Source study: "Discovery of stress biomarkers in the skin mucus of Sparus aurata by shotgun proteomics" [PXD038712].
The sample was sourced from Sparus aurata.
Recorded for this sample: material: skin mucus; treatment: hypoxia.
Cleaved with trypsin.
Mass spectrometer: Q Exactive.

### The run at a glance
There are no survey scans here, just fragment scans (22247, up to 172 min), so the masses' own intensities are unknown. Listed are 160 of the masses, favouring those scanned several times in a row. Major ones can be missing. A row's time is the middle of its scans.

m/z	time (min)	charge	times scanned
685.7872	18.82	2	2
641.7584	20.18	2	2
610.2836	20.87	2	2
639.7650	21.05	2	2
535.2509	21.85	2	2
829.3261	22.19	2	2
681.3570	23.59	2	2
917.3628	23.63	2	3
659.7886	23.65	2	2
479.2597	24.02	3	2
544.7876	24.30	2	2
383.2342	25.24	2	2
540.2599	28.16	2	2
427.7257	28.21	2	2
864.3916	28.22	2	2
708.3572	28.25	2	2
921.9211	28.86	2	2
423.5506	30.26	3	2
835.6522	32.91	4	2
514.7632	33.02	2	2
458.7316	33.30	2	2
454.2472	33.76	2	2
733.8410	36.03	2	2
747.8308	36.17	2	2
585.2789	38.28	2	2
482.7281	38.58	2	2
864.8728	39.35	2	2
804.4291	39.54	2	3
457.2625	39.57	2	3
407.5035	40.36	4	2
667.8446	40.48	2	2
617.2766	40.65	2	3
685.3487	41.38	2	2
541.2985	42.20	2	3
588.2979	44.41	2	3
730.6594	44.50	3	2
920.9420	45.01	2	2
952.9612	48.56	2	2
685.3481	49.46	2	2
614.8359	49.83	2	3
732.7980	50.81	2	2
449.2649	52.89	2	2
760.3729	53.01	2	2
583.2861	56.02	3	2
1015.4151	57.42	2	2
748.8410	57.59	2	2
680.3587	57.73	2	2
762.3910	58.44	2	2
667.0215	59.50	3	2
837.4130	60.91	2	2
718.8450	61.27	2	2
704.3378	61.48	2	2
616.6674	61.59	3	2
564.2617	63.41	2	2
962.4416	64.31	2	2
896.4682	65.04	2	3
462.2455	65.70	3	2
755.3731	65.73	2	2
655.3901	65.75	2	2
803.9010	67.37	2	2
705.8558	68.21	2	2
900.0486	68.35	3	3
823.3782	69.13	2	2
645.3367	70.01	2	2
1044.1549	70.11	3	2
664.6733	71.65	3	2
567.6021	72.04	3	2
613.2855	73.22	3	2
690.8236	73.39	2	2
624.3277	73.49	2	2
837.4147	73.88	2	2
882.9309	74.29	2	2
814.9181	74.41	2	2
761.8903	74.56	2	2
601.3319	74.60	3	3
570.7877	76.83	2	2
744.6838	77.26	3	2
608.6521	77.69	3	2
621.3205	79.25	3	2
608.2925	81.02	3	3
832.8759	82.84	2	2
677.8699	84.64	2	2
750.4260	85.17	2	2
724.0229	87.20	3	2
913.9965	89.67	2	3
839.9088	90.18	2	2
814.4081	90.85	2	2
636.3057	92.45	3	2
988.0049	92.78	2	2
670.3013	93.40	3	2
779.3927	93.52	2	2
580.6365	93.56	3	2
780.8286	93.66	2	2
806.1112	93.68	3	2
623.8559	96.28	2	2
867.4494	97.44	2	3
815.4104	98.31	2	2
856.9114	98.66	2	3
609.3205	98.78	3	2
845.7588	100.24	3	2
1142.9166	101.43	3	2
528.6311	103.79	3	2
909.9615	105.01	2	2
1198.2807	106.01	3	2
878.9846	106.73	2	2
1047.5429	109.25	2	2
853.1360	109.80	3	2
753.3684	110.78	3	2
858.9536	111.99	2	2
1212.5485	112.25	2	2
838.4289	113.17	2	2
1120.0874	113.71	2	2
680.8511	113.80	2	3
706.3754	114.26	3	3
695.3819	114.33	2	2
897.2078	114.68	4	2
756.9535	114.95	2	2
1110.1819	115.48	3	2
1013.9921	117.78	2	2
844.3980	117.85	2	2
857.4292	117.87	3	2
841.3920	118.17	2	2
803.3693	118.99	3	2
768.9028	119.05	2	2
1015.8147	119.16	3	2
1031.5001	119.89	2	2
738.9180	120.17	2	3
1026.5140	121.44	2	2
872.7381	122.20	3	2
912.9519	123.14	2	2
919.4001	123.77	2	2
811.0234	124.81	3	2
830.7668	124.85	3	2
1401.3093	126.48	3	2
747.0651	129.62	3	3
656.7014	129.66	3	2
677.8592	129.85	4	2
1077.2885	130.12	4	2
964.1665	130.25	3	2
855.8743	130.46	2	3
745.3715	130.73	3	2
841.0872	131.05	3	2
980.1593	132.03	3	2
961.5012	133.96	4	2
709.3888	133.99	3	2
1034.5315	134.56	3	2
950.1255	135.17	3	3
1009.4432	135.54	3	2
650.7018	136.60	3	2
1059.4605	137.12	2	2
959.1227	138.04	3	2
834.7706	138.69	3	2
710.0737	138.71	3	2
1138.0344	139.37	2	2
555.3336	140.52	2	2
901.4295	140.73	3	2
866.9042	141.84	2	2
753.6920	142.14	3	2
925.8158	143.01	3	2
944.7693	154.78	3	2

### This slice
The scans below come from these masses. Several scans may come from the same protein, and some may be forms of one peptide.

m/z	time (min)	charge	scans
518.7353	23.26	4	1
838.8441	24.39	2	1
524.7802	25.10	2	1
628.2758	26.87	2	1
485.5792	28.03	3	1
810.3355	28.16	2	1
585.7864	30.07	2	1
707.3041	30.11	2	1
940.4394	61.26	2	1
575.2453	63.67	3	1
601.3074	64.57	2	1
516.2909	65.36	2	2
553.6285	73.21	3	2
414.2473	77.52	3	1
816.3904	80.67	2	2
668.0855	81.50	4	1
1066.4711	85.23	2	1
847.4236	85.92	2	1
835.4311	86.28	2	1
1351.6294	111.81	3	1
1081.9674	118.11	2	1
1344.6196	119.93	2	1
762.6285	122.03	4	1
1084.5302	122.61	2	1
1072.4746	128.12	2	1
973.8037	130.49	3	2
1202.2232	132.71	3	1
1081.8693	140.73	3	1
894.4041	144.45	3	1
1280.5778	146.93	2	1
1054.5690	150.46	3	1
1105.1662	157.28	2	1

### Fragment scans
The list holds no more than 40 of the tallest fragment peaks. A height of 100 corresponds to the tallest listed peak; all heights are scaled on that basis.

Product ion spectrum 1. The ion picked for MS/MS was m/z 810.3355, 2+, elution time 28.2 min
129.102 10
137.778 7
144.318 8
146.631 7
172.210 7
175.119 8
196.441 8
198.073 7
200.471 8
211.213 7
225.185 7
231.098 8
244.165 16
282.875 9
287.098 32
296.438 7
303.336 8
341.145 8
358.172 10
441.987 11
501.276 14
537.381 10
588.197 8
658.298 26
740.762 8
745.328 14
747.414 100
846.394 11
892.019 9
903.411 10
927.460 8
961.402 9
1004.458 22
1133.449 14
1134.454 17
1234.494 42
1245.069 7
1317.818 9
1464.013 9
Rank 1: DGNVTGDSESPGPECR
Chance of being right: 90%
Source protein: Fascin (FSCN1, A0A671WDE7)
Labelled peaks:
- 175.12: y1
- 287.10: b3
- 658.30: y6
- 745.33: y7
- 961.40: y9
- 1133.45: y11
- 1134.45: y11 isotope
- 1234.49: y12

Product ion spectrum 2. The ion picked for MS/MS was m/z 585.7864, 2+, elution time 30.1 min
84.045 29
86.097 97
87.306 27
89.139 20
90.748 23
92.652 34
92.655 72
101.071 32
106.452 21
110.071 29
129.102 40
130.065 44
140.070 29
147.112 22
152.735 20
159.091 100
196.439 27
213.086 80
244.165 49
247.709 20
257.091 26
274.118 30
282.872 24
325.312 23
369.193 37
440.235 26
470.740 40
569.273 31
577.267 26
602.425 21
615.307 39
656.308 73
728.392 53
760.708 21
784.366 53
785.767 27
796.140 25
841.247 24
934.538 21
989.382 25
Rank 1: WSLQSEAHGR
Chance of being right: 99%
Source protein: Fascin (FSCN1, A0A671WDE7)
Labelled peaks:
- 84.05: imm E-H2O
- 86.10: imm L/I
- 101.07: imm Q
- 110.07: imm H
- 159.09: imm W
- 274.12: b2
- 369.19: y3
- 440.24: y4
- 569.27: y5
- 577.27: parent-NH3^2
- 656.31: y6
- 784.37: y7

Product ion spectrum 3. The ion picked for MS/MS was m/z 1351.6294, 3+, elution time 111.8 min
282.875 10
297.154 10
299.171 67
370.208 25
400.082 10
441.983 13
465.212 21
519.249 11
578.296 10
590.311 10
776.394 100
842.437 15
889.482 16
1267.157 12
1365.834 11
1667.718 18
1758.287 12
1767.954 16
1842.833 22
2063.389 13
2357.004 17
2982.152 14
Rank 1: ANIAPAPAQAPAHPTSTTPEFDDEFDDEEVLPTIGTC[+57.0215]K
Chance of being right: 60%
Source protein: Formin binding protein 1 (FNBP1, A0A671X658), if the peptide is right
Labelled peaks:
- 297.15: internal PAQ
- 299.17: b3
- 370.21: b4
- 465.21: y4
- 578.30: y5
- 776.39: y7
- 889.48: y8
- 1758.29: y32^2

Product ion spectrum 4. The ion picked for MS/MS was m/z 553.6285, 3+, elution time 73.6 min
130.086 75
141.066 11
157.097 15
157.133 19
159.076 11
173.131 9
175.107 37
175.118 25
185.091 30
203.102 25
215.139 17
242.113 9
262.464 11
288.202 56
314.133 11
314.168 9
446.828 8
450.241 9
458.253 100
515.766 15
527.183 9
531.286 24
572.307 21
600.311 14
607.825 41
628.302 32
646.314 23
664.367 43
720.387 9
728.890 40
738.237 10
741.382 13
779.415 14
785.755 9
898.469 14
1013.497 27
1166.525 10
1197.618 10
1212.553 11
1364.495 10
Rank 1: TTELAIDIRDNELR
Chance of being right: 99%
Source protein: Scinderin like a (scinla, A0A671V0U3)
Labelled peaks:
- 175.11: a2
- 175.12: y1
- 185.09: b2-H2O
- 203.10: b2
- 288.20: y2
- 314.13: b3-H2O
- 314.17: internal ELA
- 458.25: y7^2
- 515.77: y8^2
- 531.29: y4
- 572.31: y9^2
- 607.83: y10^2
- 628.30: y5-H2O
- 646.31: y5
- 664.37: y11^2
- 728.89: y12^2
- 779.42: y13^2
- 898.47: y7-NH3
- 1013.50: y8-NH3
- 1197.62: y10-NH3

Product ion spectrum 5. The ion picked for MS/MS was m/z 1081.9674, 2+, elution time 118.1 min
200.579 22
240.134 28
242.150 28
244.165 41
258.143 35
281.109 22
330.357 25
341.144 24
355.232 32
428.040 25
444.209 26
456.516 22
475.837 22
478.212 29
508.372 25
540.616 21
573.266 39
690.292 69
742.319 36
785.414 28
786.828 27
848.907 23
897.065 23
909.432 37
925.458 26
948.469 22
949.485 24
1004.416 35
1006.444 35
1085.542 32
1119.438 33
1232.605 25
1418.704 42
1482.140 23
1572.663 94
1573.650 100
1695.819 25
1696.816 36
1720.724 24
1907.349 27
Rank 1: GTVADFPDQLDFDSSNC[+57.0215]FK
Chance of being right: 90%
Source protein: Arsenite methyltransferase (zgc:153372, A0A671XKW9)
Labelled peaks:
- 240.13: b3-H2O
- 258.14: b3
- 341.14: internal PDQ
- 444.21: b5
- 573.27: b6-H2O
- 742.32: y6
- 786.83: y13^2
- 1004.42: y8
- 1119.44: y9
- 1572.66: y13
Probably mixed in: LGLALNYSVFHYEIANNPK (2+, m/z 1082.07): y2 244.17, b4 355.23, y7 785.41, y9 1085.54, y10 1232.61, y12 1418.70, y14 1695.82

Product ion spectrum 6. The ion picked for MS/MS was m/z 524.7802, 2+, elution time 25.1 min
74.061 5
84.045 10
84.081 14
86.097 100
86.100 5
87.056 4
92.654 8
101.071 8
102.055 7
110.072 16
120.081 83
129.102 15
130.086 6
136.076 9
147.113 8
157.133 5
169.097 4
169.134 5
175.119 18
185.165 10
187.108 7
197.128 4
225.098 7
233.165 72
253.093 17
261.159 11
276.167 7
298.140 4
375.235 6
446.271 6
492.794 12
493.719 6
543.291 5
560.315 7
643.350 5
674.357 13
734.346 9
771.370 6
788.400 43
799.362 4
Rank 1: FINNNAVTR
Chance of being right: 99%
Source protein: Cullin-1 (CUL1, A0A671XA06)
Labelled peaks:
- 74.06: imm T
- 86.10: imm L/I
- 87.06: imm N
- 120.08: imm F
- 175.12: y1
- 233.17: a2
- 261.16: b2
- 276.17: y2
- 375.24: y3
- 446.27: y4
- 543.29: y5-NH3
- 560.32: y5
- 674.36: y6
- 771.37: y7-NH3
- 788.40: y7

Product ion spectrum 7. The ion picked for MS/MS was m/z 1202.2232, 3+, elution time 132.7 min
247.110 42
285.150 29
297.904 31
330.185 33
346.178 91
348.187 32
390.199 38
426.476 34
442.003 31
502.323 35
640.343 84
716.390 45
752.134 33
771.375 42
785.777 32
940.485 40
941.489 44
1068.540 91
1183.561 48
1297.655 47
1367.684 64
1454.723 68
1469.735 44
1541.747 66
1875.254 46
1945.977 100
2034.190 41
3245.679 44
Rank 1: TVSSGFGGGSGFGGGSGFGGGFELSSALDQSNVHLNEK
Chance of being right: 60%
Source protein: Keratin 15 (krt94, A0A671TYG4) (or a close relative), if the peptide is right
Labelled peaks:
- 390.20: y3
- 640.34: y5
- 771.38: y14^2
- 940.49: y8
- 941.49: y8 isotope
- 1068.54: y9
- 1183.56: y10
- 1367.68: y12
- 1454.72: y13
- 1541.75: y14

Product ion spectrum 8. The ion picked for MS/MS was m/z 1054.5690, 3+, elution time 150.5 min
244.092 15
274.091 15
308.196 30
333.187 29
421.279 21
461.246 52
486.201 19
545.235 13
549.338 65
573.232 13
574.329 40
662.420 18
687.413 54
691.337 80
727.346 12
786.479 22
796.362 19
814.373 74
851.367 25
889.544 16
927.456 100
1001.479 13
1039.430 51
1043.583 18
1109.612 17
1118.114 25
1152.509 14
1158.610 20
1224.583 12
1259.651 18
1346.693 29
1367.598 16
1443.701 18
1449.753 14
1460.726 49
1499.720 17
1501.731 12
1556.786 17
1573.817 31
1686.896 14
Rank 1: SPC[+57.0215]VEAGLIPPLIQLLNSTDQEVLLQTGR
Chance of being right: 99%
Source protein: Rap1 GTPase-GDP dissociation stimulator 1 (RAP1GDS1, A0A671UIR1)
Labelled peaks:
- 244.09: internal DQ
- 308.20: internal IPP
- 333.19: y3
- 421.28: internal LIPP
- 461.25: y4
- 486.20: internal PC[+57.0215]VE
- 545.24: a5
- 549.34: internal PPLIQ
- 573.23: b5
- 574.33: y5
- 662.42: internal PPLIQL
- 687.41: y6
- 786.48: y7
- 796.36: b8-H2O
- 814.37: b8
- 927.46: b9
- 1043.58: y9
- 1109.61: y20-NH3^2
- 1118.11: y20^2
- 1158.61: y10
- 1259.65: y11
- 1346.69: y12
- 1443.70: y13-NH3
- 1460.73: y13
- 1556.79: y14-NH3
- 1573.82: y14
- 1686.90: y15

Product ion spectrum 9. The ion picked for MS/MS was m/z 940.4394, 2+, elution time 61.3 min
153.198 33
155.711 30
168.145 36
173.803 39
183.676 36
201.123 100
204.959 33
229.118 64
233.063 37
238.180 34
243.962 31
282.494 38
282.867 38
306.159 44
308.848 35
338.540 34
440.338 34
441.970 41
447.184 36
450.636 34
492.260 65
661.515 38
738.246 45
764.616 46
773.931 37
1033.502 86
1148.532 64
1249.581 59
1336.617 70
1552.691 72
Rank 1: EVVSESTDGNEQLSVMR
Chance of being right: 99%
Source protein: EMAP like 3 (EML3, A0A671X4D2)
Labelled peaks:
- 201.12: a2
- 229.12: b2
- 306.16: y2
- 492.26: y4
- 1033.50: y9
- 1148.53: y10
- 1249.58: y11
- 1336.62: y12
- 1552.69: y14

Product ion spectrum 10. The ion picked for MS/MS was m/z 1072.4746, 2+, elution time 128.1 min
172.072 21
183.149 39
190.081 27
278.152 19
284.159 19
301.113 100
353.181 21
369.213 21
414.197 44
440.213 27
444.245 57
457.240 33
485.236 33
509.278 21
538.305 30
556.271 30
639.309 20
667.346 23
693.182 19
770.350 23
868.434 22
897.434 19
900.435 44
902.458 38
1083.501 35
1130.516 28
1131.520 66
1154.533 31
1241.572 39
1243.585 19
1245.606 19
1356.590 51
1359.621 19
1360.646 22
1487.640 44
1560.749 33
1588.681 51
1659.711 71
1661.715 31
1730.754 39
Rank 1: N[+0.9840]GQLAATMDSAGETEEFIMK
Chance of being right: 80%
Could also be: NGQ[+0.9840]LAATMDSAGETEEFIMK (20%)
The fragments leave the site open.
Source protein: Fascin (FSCN1, A0A671WDE7)
Labelled peaks under the best match:
- 278.15: y2
- 301.11: b3
- 414.20: b4
- 457.24: a5
- 485.24: b5
- 538.31: y4
- 556.27: b6
- 639.31: b7-H2O
- 667.35: y5
- 770.35: b8-H2O
- 897.43: y7
- 1083.50: y9
- 1154.53: y10
- 1241.57: y11
- 1356.59: y12
- 1487.64: y13
- 1588.68: y14
- 1659.71: y15
- 1730.75: y16

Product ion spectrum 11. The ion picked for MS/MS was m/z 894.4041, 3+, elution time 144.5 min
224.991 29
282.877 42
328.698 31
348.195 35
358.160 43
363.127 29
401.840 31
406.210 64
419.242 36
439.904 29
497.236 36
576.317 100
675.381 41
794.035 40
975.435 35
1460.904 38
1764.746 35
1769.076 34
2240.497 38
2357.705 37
Rank 1: LEDVDDDPLDGEDGC[+57.0215]TFLVGLMQK
Chance of being right: 60%
Source protein: calpain-2 (LOC115597148, A0A671YQ70), if the peptide is right
Labelled peaks:
- 358.16: b3
- 406.21: y3
- 576.32: y5
- 675.38: y6

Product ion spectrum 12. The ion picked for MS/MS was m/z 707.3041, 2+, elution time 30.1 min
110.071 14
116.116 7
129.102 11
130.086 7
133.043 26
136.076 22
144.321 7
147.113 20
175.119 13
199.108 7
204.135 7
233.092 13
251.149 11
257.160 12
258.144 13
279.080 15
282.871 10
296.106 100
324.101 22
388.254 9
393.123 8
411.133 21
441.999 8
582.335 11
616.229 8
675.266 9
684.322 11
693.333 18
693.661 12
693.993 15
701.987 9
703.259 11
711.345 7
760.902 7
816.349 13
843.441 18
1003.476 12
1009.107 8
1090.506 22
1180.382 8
Rank 1: C[+57.0215]YSC[+57.0215]GGFGHIQK
Chance of being right: 99%
Source protein: CCHC-type zinc finger, nucleic acid binding protein a (ZCCHC13, A0A671VZK3)
Labelled peaks:
- 110.07: imm H
- 129.10: y1-H2O
- 130.09: y1-NH3
- 133.04: a1
- 136.08: imm Y
- 147.11: y1
- 251.15: internal HI
- 257.16: y2-H2O
- 258.14: y2-NH3
- 296.11: a2
- 324.10: b2
- 388.25: y3
- 393.12: b3-H2O
- 411.13: b3
- 582.34: y5
- 843.44: y8
- 1003.48: y9
- 1090.51: y10

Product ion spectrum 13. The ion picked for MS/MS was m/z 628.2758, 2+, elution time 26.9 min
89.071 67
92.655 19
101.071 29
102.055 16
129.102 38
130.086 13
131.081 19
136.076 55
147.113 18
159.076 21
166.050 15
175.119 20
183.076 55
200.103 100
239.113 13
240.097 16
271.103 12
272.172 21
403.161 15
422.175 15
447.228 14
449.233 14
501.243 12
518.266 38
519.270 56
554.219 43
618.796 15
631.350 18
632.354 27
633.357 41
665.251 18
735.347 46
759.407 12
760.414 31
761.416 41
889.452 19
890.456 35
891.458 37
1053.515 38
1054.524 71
Rank 1: SAETAIEPGEHD
Chance of being right: 90%
Source protein: Protein phosphatase 4, regulatory subunit 2a (LOC115585142, A0A671U4F3)
Labelled peaks:
- 102.06: imm E
- 131.08: a2
- 159.08: b2
- 271.10: y2
- 554.22: y5
- 665.25: y6-H2O

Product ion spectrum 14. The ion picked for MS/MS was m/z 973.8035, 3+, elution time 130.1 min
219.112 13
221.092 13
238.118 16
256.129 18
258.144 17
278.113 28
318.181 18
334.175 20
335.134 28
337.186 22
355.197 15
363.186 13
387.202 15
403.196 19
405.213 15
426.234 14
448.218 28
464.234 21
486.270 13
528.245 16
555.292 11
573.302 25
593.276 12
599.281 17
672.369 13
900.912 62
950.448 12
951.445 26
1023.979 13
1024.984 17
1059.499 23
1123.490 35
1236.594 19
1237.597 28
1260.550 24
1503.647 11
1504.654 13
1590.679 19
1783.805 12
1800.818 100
Rank 1: IGYNPASVAFVPISGWHGDNMLETSEK
Chance of being right: 99%
Source protein: Elongation factor 1-alpha (LOC115578802, A0A671YVJ2)
Labelled peaks:
- 219.11: internal AF
- 221.09: internal GY
- 238.12: internal PAS-H2O
- 256.13: internal PAS
- 258.14: y2-H2O
- 278.11: internal YN
- 318.18: internal VAF
- 334.18: b3
- 335.13: internal GYN
- 355.20: internal PASV
- 363.19: y3
- 405.21: internal SVAF
- 426.23: internal PASVA
- 448.22: b4
- 464.23: y4
- 528.25: b5-NH3
- 573.30: internal PASVAF
- 593.28: y5
- 599.28: b6-NH3
- 900.91: y16^2
- 950.45: y17^2
- 951.45: y8
- 1023.98: y18^2
- 1059.50: y19^2
- 1123.49: y10
- 1236.59: y23^2
- 1260.55: y11
- 1503.65: y13
- 1504.65: y13 isotope
- 1590.68: y14
- 1783.81: y16-NH3
- 1800.82: y16

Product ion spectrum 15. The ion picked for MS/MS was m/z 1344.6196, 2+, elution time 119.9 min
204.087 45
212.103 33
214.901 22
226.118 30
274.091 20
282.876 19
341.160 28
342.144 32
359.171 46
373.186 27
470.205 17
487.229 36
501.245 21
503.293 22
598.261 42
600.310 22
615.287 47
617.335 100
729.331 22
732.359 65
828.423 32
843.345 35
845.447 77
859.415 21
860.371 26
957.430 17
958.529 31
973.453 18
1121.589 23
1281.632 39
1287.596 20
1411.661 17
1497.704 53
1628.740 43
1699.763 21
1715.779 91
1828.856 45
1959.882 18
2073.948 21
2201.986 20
Rank 1: NPFQQNMLSMSEC[+57.0215]YILDNGGNKK
Chance of being right: 99%
Source protein: Scinderin like a (scinla, A0A671V0U3)
Labelled peaks:
- 212.10: b2
- 341.16: b3-H2O
- 342.14: b3-NH3
- 359.17: b3
- 373.19: internal PFQ
- 470.21: b4-NH3
- 487.23: b4
- 501.25: internal PFQQ
- 503.29: y5
- 598.26: b5-NH3
- 600.31: y6-NH3
- 615.29: b5
- 617.34: y6
- 729.33: b6
- 732.36: y7
- 828.42: y8-NH3
- 843.35: b7-NH3
- 845.45: y8
- 860.37: b7
- 958.53: y9
- 973.45: b8
- 1121.59: y10
- 1281.63: y11
- 1287.60: y22^2
- 1497.70: y13
- 1628.74: y14
- 1715.78: y15
- 1828.86: y16
- 1959.88: y17
- 2073.95: y18
- 2201.99: y19

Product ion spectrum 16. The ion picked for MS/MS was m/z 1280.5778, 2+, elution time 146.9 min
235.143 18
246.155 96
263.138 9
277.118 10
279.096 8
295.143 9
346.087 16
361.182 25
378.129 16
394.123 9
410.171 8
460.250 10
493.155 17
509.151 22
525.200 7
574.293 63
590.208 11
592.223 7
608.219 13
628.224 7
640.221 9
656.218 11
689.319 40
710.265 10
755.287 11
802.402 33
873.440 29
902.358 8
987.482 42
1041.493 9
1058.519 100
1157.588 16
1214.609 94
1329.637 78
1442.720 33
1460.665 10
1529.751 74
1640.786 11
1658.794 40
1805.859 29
Rank 1: VYDDDFFESLDGVANALDNVDAR
Chance of being right: 99%
Source protein: E1 ubiquitin-activating enzyme (uba1, A0A671UQN0)
Labelled peaks:
- 235.14: a2
- 246.16: y2
- 263.14: b2
- 277.12: internal FE
- 279.10: internal YD
- 295.14: internal FF
- 346.09: internal DDD
- 361.18: y3
- 378.13: internal DDF
- 394.12: internal YDD
- 410.17: internal DFF
- 460.25: y4
- 493.16: internal DDDF
- 509.15: internal YDDD
- 525.20: internal DDFF
- 574.29: y5
- 590.21: b5-H2O
- 608.22: b5
- 689.32: y6
- 755.29: b6
- 802.40: y7
- 873.44: y8
- 902.36: b7
- 987.48: y9
- 1041.49: y10-NH3
- 1058.52: y10
- 1157.59: y11
- 1214.61: y12
- 1329.64: y13
- 1442.72: y14
- 1529.75: y15
- 1640.79: y16-H2O
- 1658.79: y16
- 1805.86: y17

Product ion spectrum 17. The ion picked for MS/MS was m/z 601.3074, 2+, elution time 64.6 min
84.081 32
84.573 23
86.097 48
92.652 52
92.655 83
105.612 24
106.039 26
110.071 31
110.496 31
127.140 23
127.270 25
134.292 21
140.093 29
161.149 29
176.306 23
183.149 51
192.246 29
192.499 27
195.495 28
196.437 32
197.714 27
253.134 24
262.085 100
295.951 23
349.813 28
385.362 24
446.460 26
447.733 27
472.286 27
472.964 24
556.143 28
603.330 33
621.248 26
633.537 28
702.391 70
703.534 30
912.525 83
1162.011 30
Rank 1: C[+57.0215]EPIVMTVPR
Chance of being right: 90%
Source protein: Coronin (CORO1C, A0A671X2Y6)
Labelled peaks:
- 86.10: imm L/I
- 262.09: a2
- 472.29: y4
- 603.33: y5
- 702.39: y6
- 912.53: y8

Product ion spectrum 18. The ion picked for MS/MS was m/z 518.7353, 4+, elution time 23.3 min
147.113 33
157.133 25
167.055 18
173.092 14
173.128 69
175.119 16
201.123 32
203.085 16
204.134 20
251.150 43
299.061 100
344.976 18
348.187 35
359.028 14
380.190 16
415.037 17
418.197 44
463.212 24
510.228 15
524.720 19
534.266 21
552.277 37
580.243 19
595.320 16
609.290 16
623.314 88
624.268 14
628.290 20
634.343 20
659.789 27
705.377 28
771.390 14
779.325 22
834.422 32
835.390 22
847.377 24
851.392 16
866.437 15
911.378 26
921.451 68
Rank 1: LHETAAMAAQHSM[+15.9949]VDDGSGK
Chance of being right: 99%
Source protein: Scinderin like a (scinla, A0A671V0U3)
Labelled peaks:
- 147.11: y1
- 204.13: y2
- 251.15: b2
- 348.19: y4
- 380.19: b3
- 463.21: y5
- 524.72: y10^2
- 534.27: b5-H2O
- 552.28: b5
- 580.24: y11-NH3^2
- 595.32: a6
- 623.31: b6
- 624.27: y12^2
- 659.79: y13^2
- 847.38: y9-CH4SO
- 911.38: y9
Probably mixed in: ISEASDATLK (2+, m/z 517.77): b2 201.12, y6 634.34, y7 705.38, y8 834.42, y9 921.45

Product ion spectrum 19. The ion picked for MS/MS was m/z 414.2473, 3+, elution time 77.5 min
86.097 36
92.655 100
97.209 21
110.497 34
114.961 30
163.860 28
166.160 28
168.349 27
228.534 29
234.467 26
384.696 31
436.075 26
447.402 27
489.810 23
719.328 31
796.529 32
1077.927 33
Rank 1: DDTLLLPLGKR
Chance of being right: 60%
Source protein: L3MBTL histone methyl-lysine binding protein 4 (LOC115569845, A0A671YAM0), if the peptide is right
Labelled peaks:
- 86.10: imm L/I
- 796.53: y7

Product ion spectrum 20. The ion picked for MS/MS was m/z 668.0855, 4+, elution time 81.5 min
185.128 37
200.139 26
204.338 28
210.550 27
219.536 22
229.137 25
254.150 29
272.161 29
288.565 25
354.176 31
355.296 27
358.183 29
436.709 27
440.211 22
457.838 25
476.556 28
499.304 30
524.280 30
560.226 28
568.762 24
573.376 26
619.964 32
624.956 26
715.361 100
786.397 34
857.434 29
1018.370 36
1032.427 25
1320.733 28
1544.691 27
Rank 1: IASPKVC[+57.0215]GYVHAEAKDLDNVPEEK
Chance of being right: 60%
Source protein: ADAM metallopeptidase domain 17a (ADAM17, A0A671YQQ6), if the peptide is right
Labelled peaks:
- 185.13: b2
- 254.15: b3-H2O
- 272.16: b3
- 358.18: y6^2
- 440.21: internal NVPE
- 715.36: y6

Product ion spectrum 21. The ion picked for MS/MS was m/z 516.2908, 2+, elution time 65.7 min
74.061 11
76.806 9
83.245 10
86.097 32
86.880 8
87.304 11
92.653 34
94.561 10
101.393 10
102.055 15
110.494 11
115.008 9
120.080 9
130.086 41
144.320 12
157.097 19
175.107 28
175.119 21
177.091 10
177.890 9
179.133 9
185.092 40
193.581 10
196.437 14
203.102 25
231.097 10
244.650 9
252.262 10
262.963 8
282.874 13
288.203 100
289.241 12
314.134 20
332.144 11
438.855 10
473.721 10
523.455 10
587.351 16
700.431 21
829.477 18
Against scan 4, the neutral mass is about 627.30 Da lighter. The peaks in common include scan 4's b2, y1 and y2.
Rank 1: TTELAIDIR
Chance of being right: 99%
Source protein: Scinderin like a (scinla, A0A671V0U3)
Labelled peaks:
- 74.06: a1
- 86.10: imm L/I
- 102.06: imm E
- 175.11: a2
- 175.12: y1
- 185.09: b2-H2O
- 203.10: b2
- 231.10: internal TE
- 288.20: y2
- 314.13: b3-H2O
- 332.14: b3
- 587.35: y5
- 700.43: y6
- 829.48: y7

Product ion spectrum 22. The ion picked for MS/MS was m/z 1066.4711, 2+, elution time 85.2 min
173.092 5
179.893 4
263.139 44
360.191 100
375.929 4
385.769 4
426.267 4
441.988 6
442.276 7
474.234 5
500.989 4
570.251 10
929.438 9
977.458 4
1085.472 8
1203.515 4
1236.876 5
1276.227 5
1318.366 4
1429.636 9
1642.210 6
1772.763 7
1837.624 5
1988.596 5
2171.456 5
Rank 1: GNGDAVSSPTDTTPTQENPPF
Chance of being right: 60%
Source protein: Tpd52 like 2b (TPD52L2, A0A671Z1E7), if the peptide is right
Labelled peaks:
- 263.14: y2
- 360.19: y3
- 474.23: y4
- 570.25: internal PTQEN
- 929.44: y8
- 1203.52: b13
- 1772.76: b18

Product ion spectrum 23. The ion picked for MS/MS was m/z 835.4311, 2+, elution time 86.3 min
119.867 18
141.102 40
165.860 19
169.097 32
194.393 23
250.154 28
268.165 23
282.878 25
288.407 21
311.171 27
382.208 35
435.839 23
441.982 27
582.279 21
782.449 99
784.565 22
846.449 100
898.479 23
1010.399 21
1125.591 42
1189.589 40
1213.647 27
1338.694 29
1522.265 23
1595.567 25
Rank 1: not identified

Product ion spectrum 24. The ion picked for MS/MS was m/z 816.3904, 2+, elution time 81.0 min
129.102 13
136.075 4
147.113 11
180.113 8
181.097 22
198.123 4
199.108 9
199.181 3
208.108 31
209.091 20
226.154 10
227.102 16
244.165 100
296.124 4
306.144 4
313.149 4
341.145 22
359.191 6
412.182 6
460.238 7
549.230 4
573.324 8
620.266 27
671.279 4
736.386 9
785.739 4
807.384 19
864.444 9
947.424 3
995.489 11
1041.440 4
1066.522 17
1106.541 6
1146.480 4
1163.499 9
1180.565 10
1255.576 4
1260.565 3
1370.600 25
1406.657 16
Rank 1: QPPENAMQYLTDPK
Chance of being right: 99%
Source protein: E1 ubiquitin-activating enzyme (uba1, A0A671UQN0)
Labelled peaks:
- 129.10: y1-H2O
- 136.08: imm Y
- 147.11: y1
- 198.12: a2
- 199.11: internal PE-CO
- 208.11: b2-H2O
- 209.09: b2-NH3
- 226.15: y2-H2O
- 227.10: internal PE
- 244.17: y2
- 306.14: b3-NH3
- 341.15: internal PEN
- 359.19: y3
- 412.18: internal PENA
- 460.24: y4
- 549.23: b5-NH3
- 573.32: y5
- 620.27: b6-NH3
- 671.28: internal PENAMQ
- 736.39: y6
- 807.38: parent-H2O^2
- 864.44: y7
- 995.49: y8
- 1041.44: b9-H2O
- 1066.52: y9
- 1180.57: y10
- 1255.58: b11-H2O
- 1370.60: b12-H2O
- 1406.66: y12

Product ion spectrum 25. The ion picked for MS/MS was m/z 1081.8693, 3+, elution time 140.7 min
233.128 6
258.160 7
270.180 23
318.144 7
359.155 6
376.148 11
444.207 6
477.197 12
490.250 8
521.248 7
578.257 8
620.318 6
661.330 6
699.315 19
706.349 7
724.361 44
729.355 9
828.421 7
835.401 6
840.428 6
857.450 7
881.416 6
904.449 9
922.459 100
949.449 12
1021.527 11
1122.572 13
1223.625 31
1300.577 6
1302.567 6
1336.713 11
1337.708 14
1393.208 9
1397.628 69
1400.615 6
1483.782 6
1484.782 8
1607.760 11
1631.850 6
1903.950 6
Rank 1: VGLLSMANAGPNTN[+0.9840]GSQFFITTVPTPHLDDK
Chance of being right: 65%
Could also be: VGLLSMANAGPN[+0.9840]TNGSQFFITTVPTPHLDDK (10%); VGLLSMANAGPNTNGSQ[+0.9840]FFITTVPTPHLDDK (10%)
The fragments leave the site open.
Source protein: Peptidyl-prolyl cis-trans isomerase D (PPID, A0A671VPQ7)
Labelled peaks under the best match:
- 270.18: b3
- 359.16: y3-H2O
- 490.25: y4
- 578.26: internal PHLDD
- 661.33: internal PTPHLD
- 706.35: y6-H2O
- 724.36: y6
- 840.43: b9-NH3
- 857.45: b9
- 904.45: y8-H2O
- 922.46: y8
- 1021.53: y9
- 1122.57: y10
- 1223.63: y11
- 1336.71: y12
- 1337.71: y12 isotope
- 1483.78: y13
- 1484.78: y13 isotope

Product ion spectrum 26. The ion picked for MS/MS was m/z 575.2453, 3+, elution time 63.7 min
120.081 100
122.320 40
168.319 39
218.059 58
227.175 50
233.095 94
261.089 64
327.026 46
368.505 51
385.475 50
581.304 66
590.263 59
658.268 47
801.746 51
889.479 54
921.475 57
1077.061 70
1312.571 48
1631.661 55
Rank 1: GC[+57.0215]LFEDNC[+57.0215]FPAEHK
Chance of being right: 60%
Source protein: calpain-2 (LOC115597148, A0A671YQ70), if the peptide is right
Labelled peaks:
- 120.08: imm F
- 218.06: b2
- 581.30: y5

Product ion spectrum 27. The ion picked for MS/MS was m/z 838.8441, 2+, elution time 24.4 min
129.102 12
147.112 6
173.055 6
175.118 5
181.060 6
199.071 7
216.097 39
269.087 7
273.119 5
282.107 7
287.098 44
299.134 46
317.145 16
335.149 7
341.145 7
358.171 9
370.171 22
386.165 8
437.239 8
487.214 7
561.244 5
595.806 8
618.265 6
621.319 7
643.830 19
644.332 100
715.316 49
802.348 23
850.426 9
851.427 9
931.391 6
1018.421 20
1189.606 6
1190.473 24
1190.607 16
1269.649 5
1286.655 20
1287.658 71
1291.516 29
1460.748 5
Compared with scan 1, this peptide measures about 57.02 Da heavier. Shared peaks include scan 1's b3 and y1. Moved by the same mass: scan 1's y6 to 715.32, y7 to 802.35, y9 to 1018.42, y11 to 1190.47, y12 to 1291.52.
Rank 1: DGNVTGDSESPGPEC[+57.0215]R
Chance of being right: 99%
Source protein: Fascin (FSCN1, A0A671WDE7)
Labelled peaks:
- 173.06: b2
- 175.12: y1
- 269.09: b3-H2O
- 287.10: b3
- 335.15: y2
- 358.17: a4
- 386.17: b4
- 487.21: b5
- 561.24: y4
- 618.27: y5
- 715.32: y6
- 802.35: y7
- 931.39: y8
- 1018.42: y9
- 1190.47: y11
- 1291.52: y12

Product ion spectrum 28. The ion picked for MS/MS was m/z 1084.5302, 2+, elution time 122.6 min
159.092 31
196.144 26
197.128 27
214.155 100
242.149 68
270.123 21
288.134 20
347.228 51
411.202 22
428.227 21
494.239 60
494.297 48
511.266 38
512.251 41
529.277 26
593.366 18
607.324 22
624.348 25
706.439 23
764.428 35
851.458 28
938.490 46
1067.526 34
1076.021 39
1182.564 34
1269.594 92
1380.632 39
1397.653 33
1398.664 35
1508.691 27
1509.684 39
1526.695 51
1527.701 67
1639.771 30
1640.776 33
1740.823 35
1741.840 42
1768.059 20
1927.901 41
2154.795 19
Rank 1: QIWTLEQSDESSGNVFSLK
Chance of being right: 99%
Source protein: Fascin (FSCN1, A0A671WDE7)
Labelled peaks:
- 159.09: imm W
- 214.16: a2
- 242.15: b2
- 270.12: internal WT-H2O
- 288.13: internal WT
- 347.23: y3
- 411.20: b3-NH3
- 428.23: b3
- 494.30: y4
- 511.27: b4-H2O
- 512.25: b4-NH3
- 529.28: b4
- 593.37: y5
- 624.35: b5-H2O
- 764.43: y7
- 851.46: y8
- 938.49: y9
- 1067.53: y10
- 1076.02: parent-NH3^2
- 1182.56: y11
- 1269.59: y12
- 1380.63: y13-NH3
- 1397.65: y13
- 1398.66: y13 isotope
- 1508.69: y14-H2O
- 1509.68: y14-H2O isotope
- 1526.70: y14
- 1527.70: y14 isotope
- 1639.77: y15
- 1640.78: y15 isotope
- 1740.82: y16
- 1741.84: y16 isotope

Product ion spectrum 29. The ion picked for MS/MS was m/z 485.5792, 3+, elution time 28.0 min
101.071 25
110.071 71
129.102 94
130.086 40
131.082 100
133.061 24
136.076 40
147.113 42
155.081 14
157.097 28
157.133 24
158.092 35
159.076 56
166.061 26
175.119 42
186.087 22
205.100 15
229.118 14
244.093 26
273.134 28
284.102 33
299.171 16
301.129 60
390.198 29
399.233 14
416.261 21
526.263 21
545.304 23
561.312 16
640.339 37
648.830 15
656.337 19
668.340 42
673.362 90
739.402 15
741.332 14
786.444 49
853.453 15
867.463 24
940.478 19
Rank 1: SALDQSNVHLNEK
Chance of being right: 99%
Source protein: Keratin 15 (krt94, A0A671TYG4) (or a close relative)
Labelled peaks:
- 101.07: imm Q
- 110.07: imm H
- 129.10: y1-H2O
- 130.09: y1-NH3
- 131.08: a2
- 147.11: y1
- 159.08: b2
- 390.20: y3
- 526.26: y9-NH3^2
- 640.34: y5
- 648.83: y11^2
- 739.40: y6
- 853.45: y7
- 940.48: y8

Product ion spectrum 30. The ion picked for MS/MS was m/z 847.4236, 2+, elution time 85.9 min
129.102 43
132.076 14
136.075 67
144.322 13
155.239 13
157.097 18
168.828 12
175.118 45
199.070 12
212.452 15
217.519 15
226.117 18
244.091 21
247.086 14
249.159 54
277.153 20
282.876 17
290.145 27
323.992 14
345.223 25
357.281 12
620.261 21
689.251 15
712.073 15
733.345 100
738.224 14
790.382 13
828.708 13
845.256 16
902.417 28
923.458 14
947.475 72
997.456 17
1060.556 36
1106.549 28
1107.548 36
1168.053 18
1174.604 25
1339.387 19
Rank 1: YINENLTIGTDDLGR
Chance of being right: 99%
Source protein: T-complex protein 1 subunit alpha (TCP1, A0A671UZ95)
Labelled peaks:
- 136.08: imm Y
- 175.12: y1
- 244.09: internal NE
- 249.16: a2
- 277.15: b2
- 345.22: y3
- 733.35: y7
- 947.48: y9
- 1060.56: y10
- 1174.60: y11

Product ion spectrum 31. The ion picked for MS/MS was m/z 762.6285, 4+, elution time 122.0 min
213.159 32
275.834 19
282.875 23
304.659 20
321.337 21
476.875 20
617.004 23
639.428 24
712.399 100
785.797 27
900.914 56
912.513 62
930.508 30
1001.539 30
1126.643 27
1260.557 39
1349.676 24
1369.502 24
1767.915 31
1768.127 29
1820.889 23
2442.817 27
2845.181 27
Rank 1: KIGYNPASVAFVPISGWHGDNMLETSEK
Chance of being right: 60%
Source protein: Elongation factor 1-alpha (LOC115578802, A0A671YVJ2), if the peptide is right
Labelled peaks:
- 900.91: y16^2
- 930.51: b9
- 1001.54: b10
- 1260.56: y11

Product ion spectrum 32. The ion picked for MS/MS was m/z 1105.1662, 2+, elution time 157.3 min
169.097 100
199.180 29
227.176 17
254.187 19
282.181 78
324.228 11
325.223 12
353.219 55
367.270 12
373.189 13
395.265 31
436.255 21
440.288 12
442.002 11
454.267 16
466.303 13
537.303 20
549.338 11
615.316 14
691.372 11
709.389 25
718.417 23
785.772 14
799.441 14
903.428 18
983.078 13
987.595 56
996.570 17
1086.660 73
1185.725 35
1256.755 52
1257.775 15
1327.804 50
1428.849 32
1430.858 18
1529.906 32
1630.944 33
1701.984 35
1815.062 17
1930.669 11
Rank 1: IIPAIATTTAAVVGLVCLELIK
Chance of being right: 99%
Source protein: E1 ubiquitin-activating enzyme (uba1, A0A671UQN0)
Labelled peaks:
- 169.10: internal PA
- 199.18: a2
- 227.18: b2
- 282.18: internal IPA
- 324.23: b3
- 353.22: internal PAIA
- 367.27: a4
- 373.19: internal GLVC
- 395.27: b4
- 454.27: internal PAIAT
- 718.42: y6
- 983.08: y20-H2O^2
- 987.60: y9
- 1086.66: y10
- 1185.73: y11
- 1256.76: y12
- 1327.80: y13
- 1428.85: y14
- 1529.91: y15
- 1630.94: y16
- 1701.98: y17
- 1815.06: y18

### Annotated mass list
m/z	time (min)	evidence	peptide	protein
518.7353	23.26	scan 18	LHETAAMAAQHSM[+15.9949]VDDGSGK	scinla
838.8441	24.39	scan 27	DGNVTGDSESPGPEC[+57.0215]R	FSCN1
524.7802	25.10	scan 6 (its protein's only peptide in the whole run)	FINNNAVTR	CUL1 (rests on one peptide)
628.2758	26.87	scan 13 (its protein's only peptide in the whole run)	SAETAIEPGEHD	Protein phosphatase 4, regulatory subunit 2a (A0A671U4F3) (rests on one peptide)
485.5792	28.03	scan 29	SALDQSNVHLNEK	krt94 (or a close relative)
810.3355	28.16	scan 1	DGNVTGDSESPGPECR	FSCN1
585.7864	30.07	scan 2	WSLQSEAHGR	FSCN1
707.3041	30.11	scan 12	C[+57.0215]YSC[+57.0215]GGFGHIQK	ZCCHC13
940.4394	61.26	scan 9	EVVSESTDGNEQLSVMR	EML3
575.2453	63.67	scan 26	GC[+57.0215]LFEDNC[+57.0215]FPAEHK (uncertain)	calpain-2 (A0A671YQ70), if the peptide is right
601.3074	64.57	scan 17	C[+57.0215]EPIVMTVPR	CORO1C
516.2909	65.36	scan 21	TTELAIDIR	scinla
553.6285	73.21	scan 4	TTELAIDIRDNELR	scinla
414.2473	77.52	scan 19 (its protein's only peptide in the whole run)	DDTLLLPLGKR (uncertain)	L3MBTL histone methyl-lysine binding protein 4 (A0A671YAM0), if the peptide is right (rests on one peptide)
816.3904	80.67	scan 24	QPPENAMQYLTDPK	uba1
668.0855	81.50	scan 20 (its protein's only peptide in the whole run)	IASPKVC[+57.0215]GYVHAEAKDLDNVPEEK (uncertain)	ADAM17, if the peptide is right (rests on one peptide)
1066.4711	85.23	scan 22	GNGDAVSSPTDTTPTQENPPF (uncertain)	TPD52L2, if the peptide is right
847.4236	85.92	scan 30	YINENLTIGTDDLGR	TCP1
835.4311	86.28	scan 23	unknown	-
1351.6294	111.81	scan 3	ANIAPAPAQAPAHPTSTTPEFDDEFDDEEVLPTIGTC[+57.0215]K (uncertain)	FNBP1, if the peptide is right
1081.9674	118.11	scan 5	GTVADFPDQLDFDSSNC[+57.0215]FK	Arsenite methyltransferase (A0A671XKW9)
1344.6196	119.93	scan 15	NPFQQNMLSMSEC[+57.0215]YILDNGGNKK	scinla
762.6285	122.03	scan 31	KIGYNPASVAFVPISGWHGDNMLETSEK (uncertain)	Elongation factor 1-alpha (A0A671YVJ2), if the peptide is right
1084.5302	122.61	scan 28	QIWTLEQSDESSGNVFSLK	FSCN1
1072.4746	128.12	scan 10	N[+0.9840]GQLAATMDSAGETEEFIMK (site uncertain)	FSCN1
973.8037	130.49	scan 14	IGYNPASVAFVPISGWHGDNMLETSEK	Elongation factor 1-alpha (A0A671YVJ2)
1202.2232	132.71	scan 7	TVSSGFGGGSGFGGGSGFGGGFELSSALDQSNVHLNEK (uncertain)	krt94 (or a close relative), if the peptide is right
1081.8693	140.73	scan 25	VGLLSMANAGPNTN[+0.9840]GSQFFITTVPTPHLDDK (site uncertain)	PPID
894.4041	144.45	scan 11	LEDVDDDPLDGEDGC[+57.0215]TFLVGLMQK (uncertain)	calpain-2 (A0A671YQ70), if the peptide is right
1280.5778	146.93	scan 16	VYDDDFFESLDGVANALDNVDAR	uba1
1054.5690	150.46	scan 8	SPC[+57.0215]VEAGLIPPLIQLLNSTDQEVLLQTGR	RAP1GDS1
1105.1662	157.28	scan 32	IIPAIATTTAAVVGLVCLELIK	uba1

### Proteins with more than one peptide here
- Scans 1, 2, 10, 27 and 28: 4 peptides of Fascin (FSCN1, A0A671WDE7). These scans cover residues 48-66, 78-93, 104-113 and 362-381 of its 497 residues.
- Scans 4, 15, 18 and 21: 4 peptides of Scinderin like a (scinla, A0A671V0U3). These scans cover residues 183-196, 248-270 and 355-374 of its 716 residues.
- Scans 16, 24 and 32: 3 peptides of E1 ubiquitin-activating enzyme (uba1, A0A671UQN0). These scans cover residues 592-614, 691-704 and 922-943 of its 1090 residues.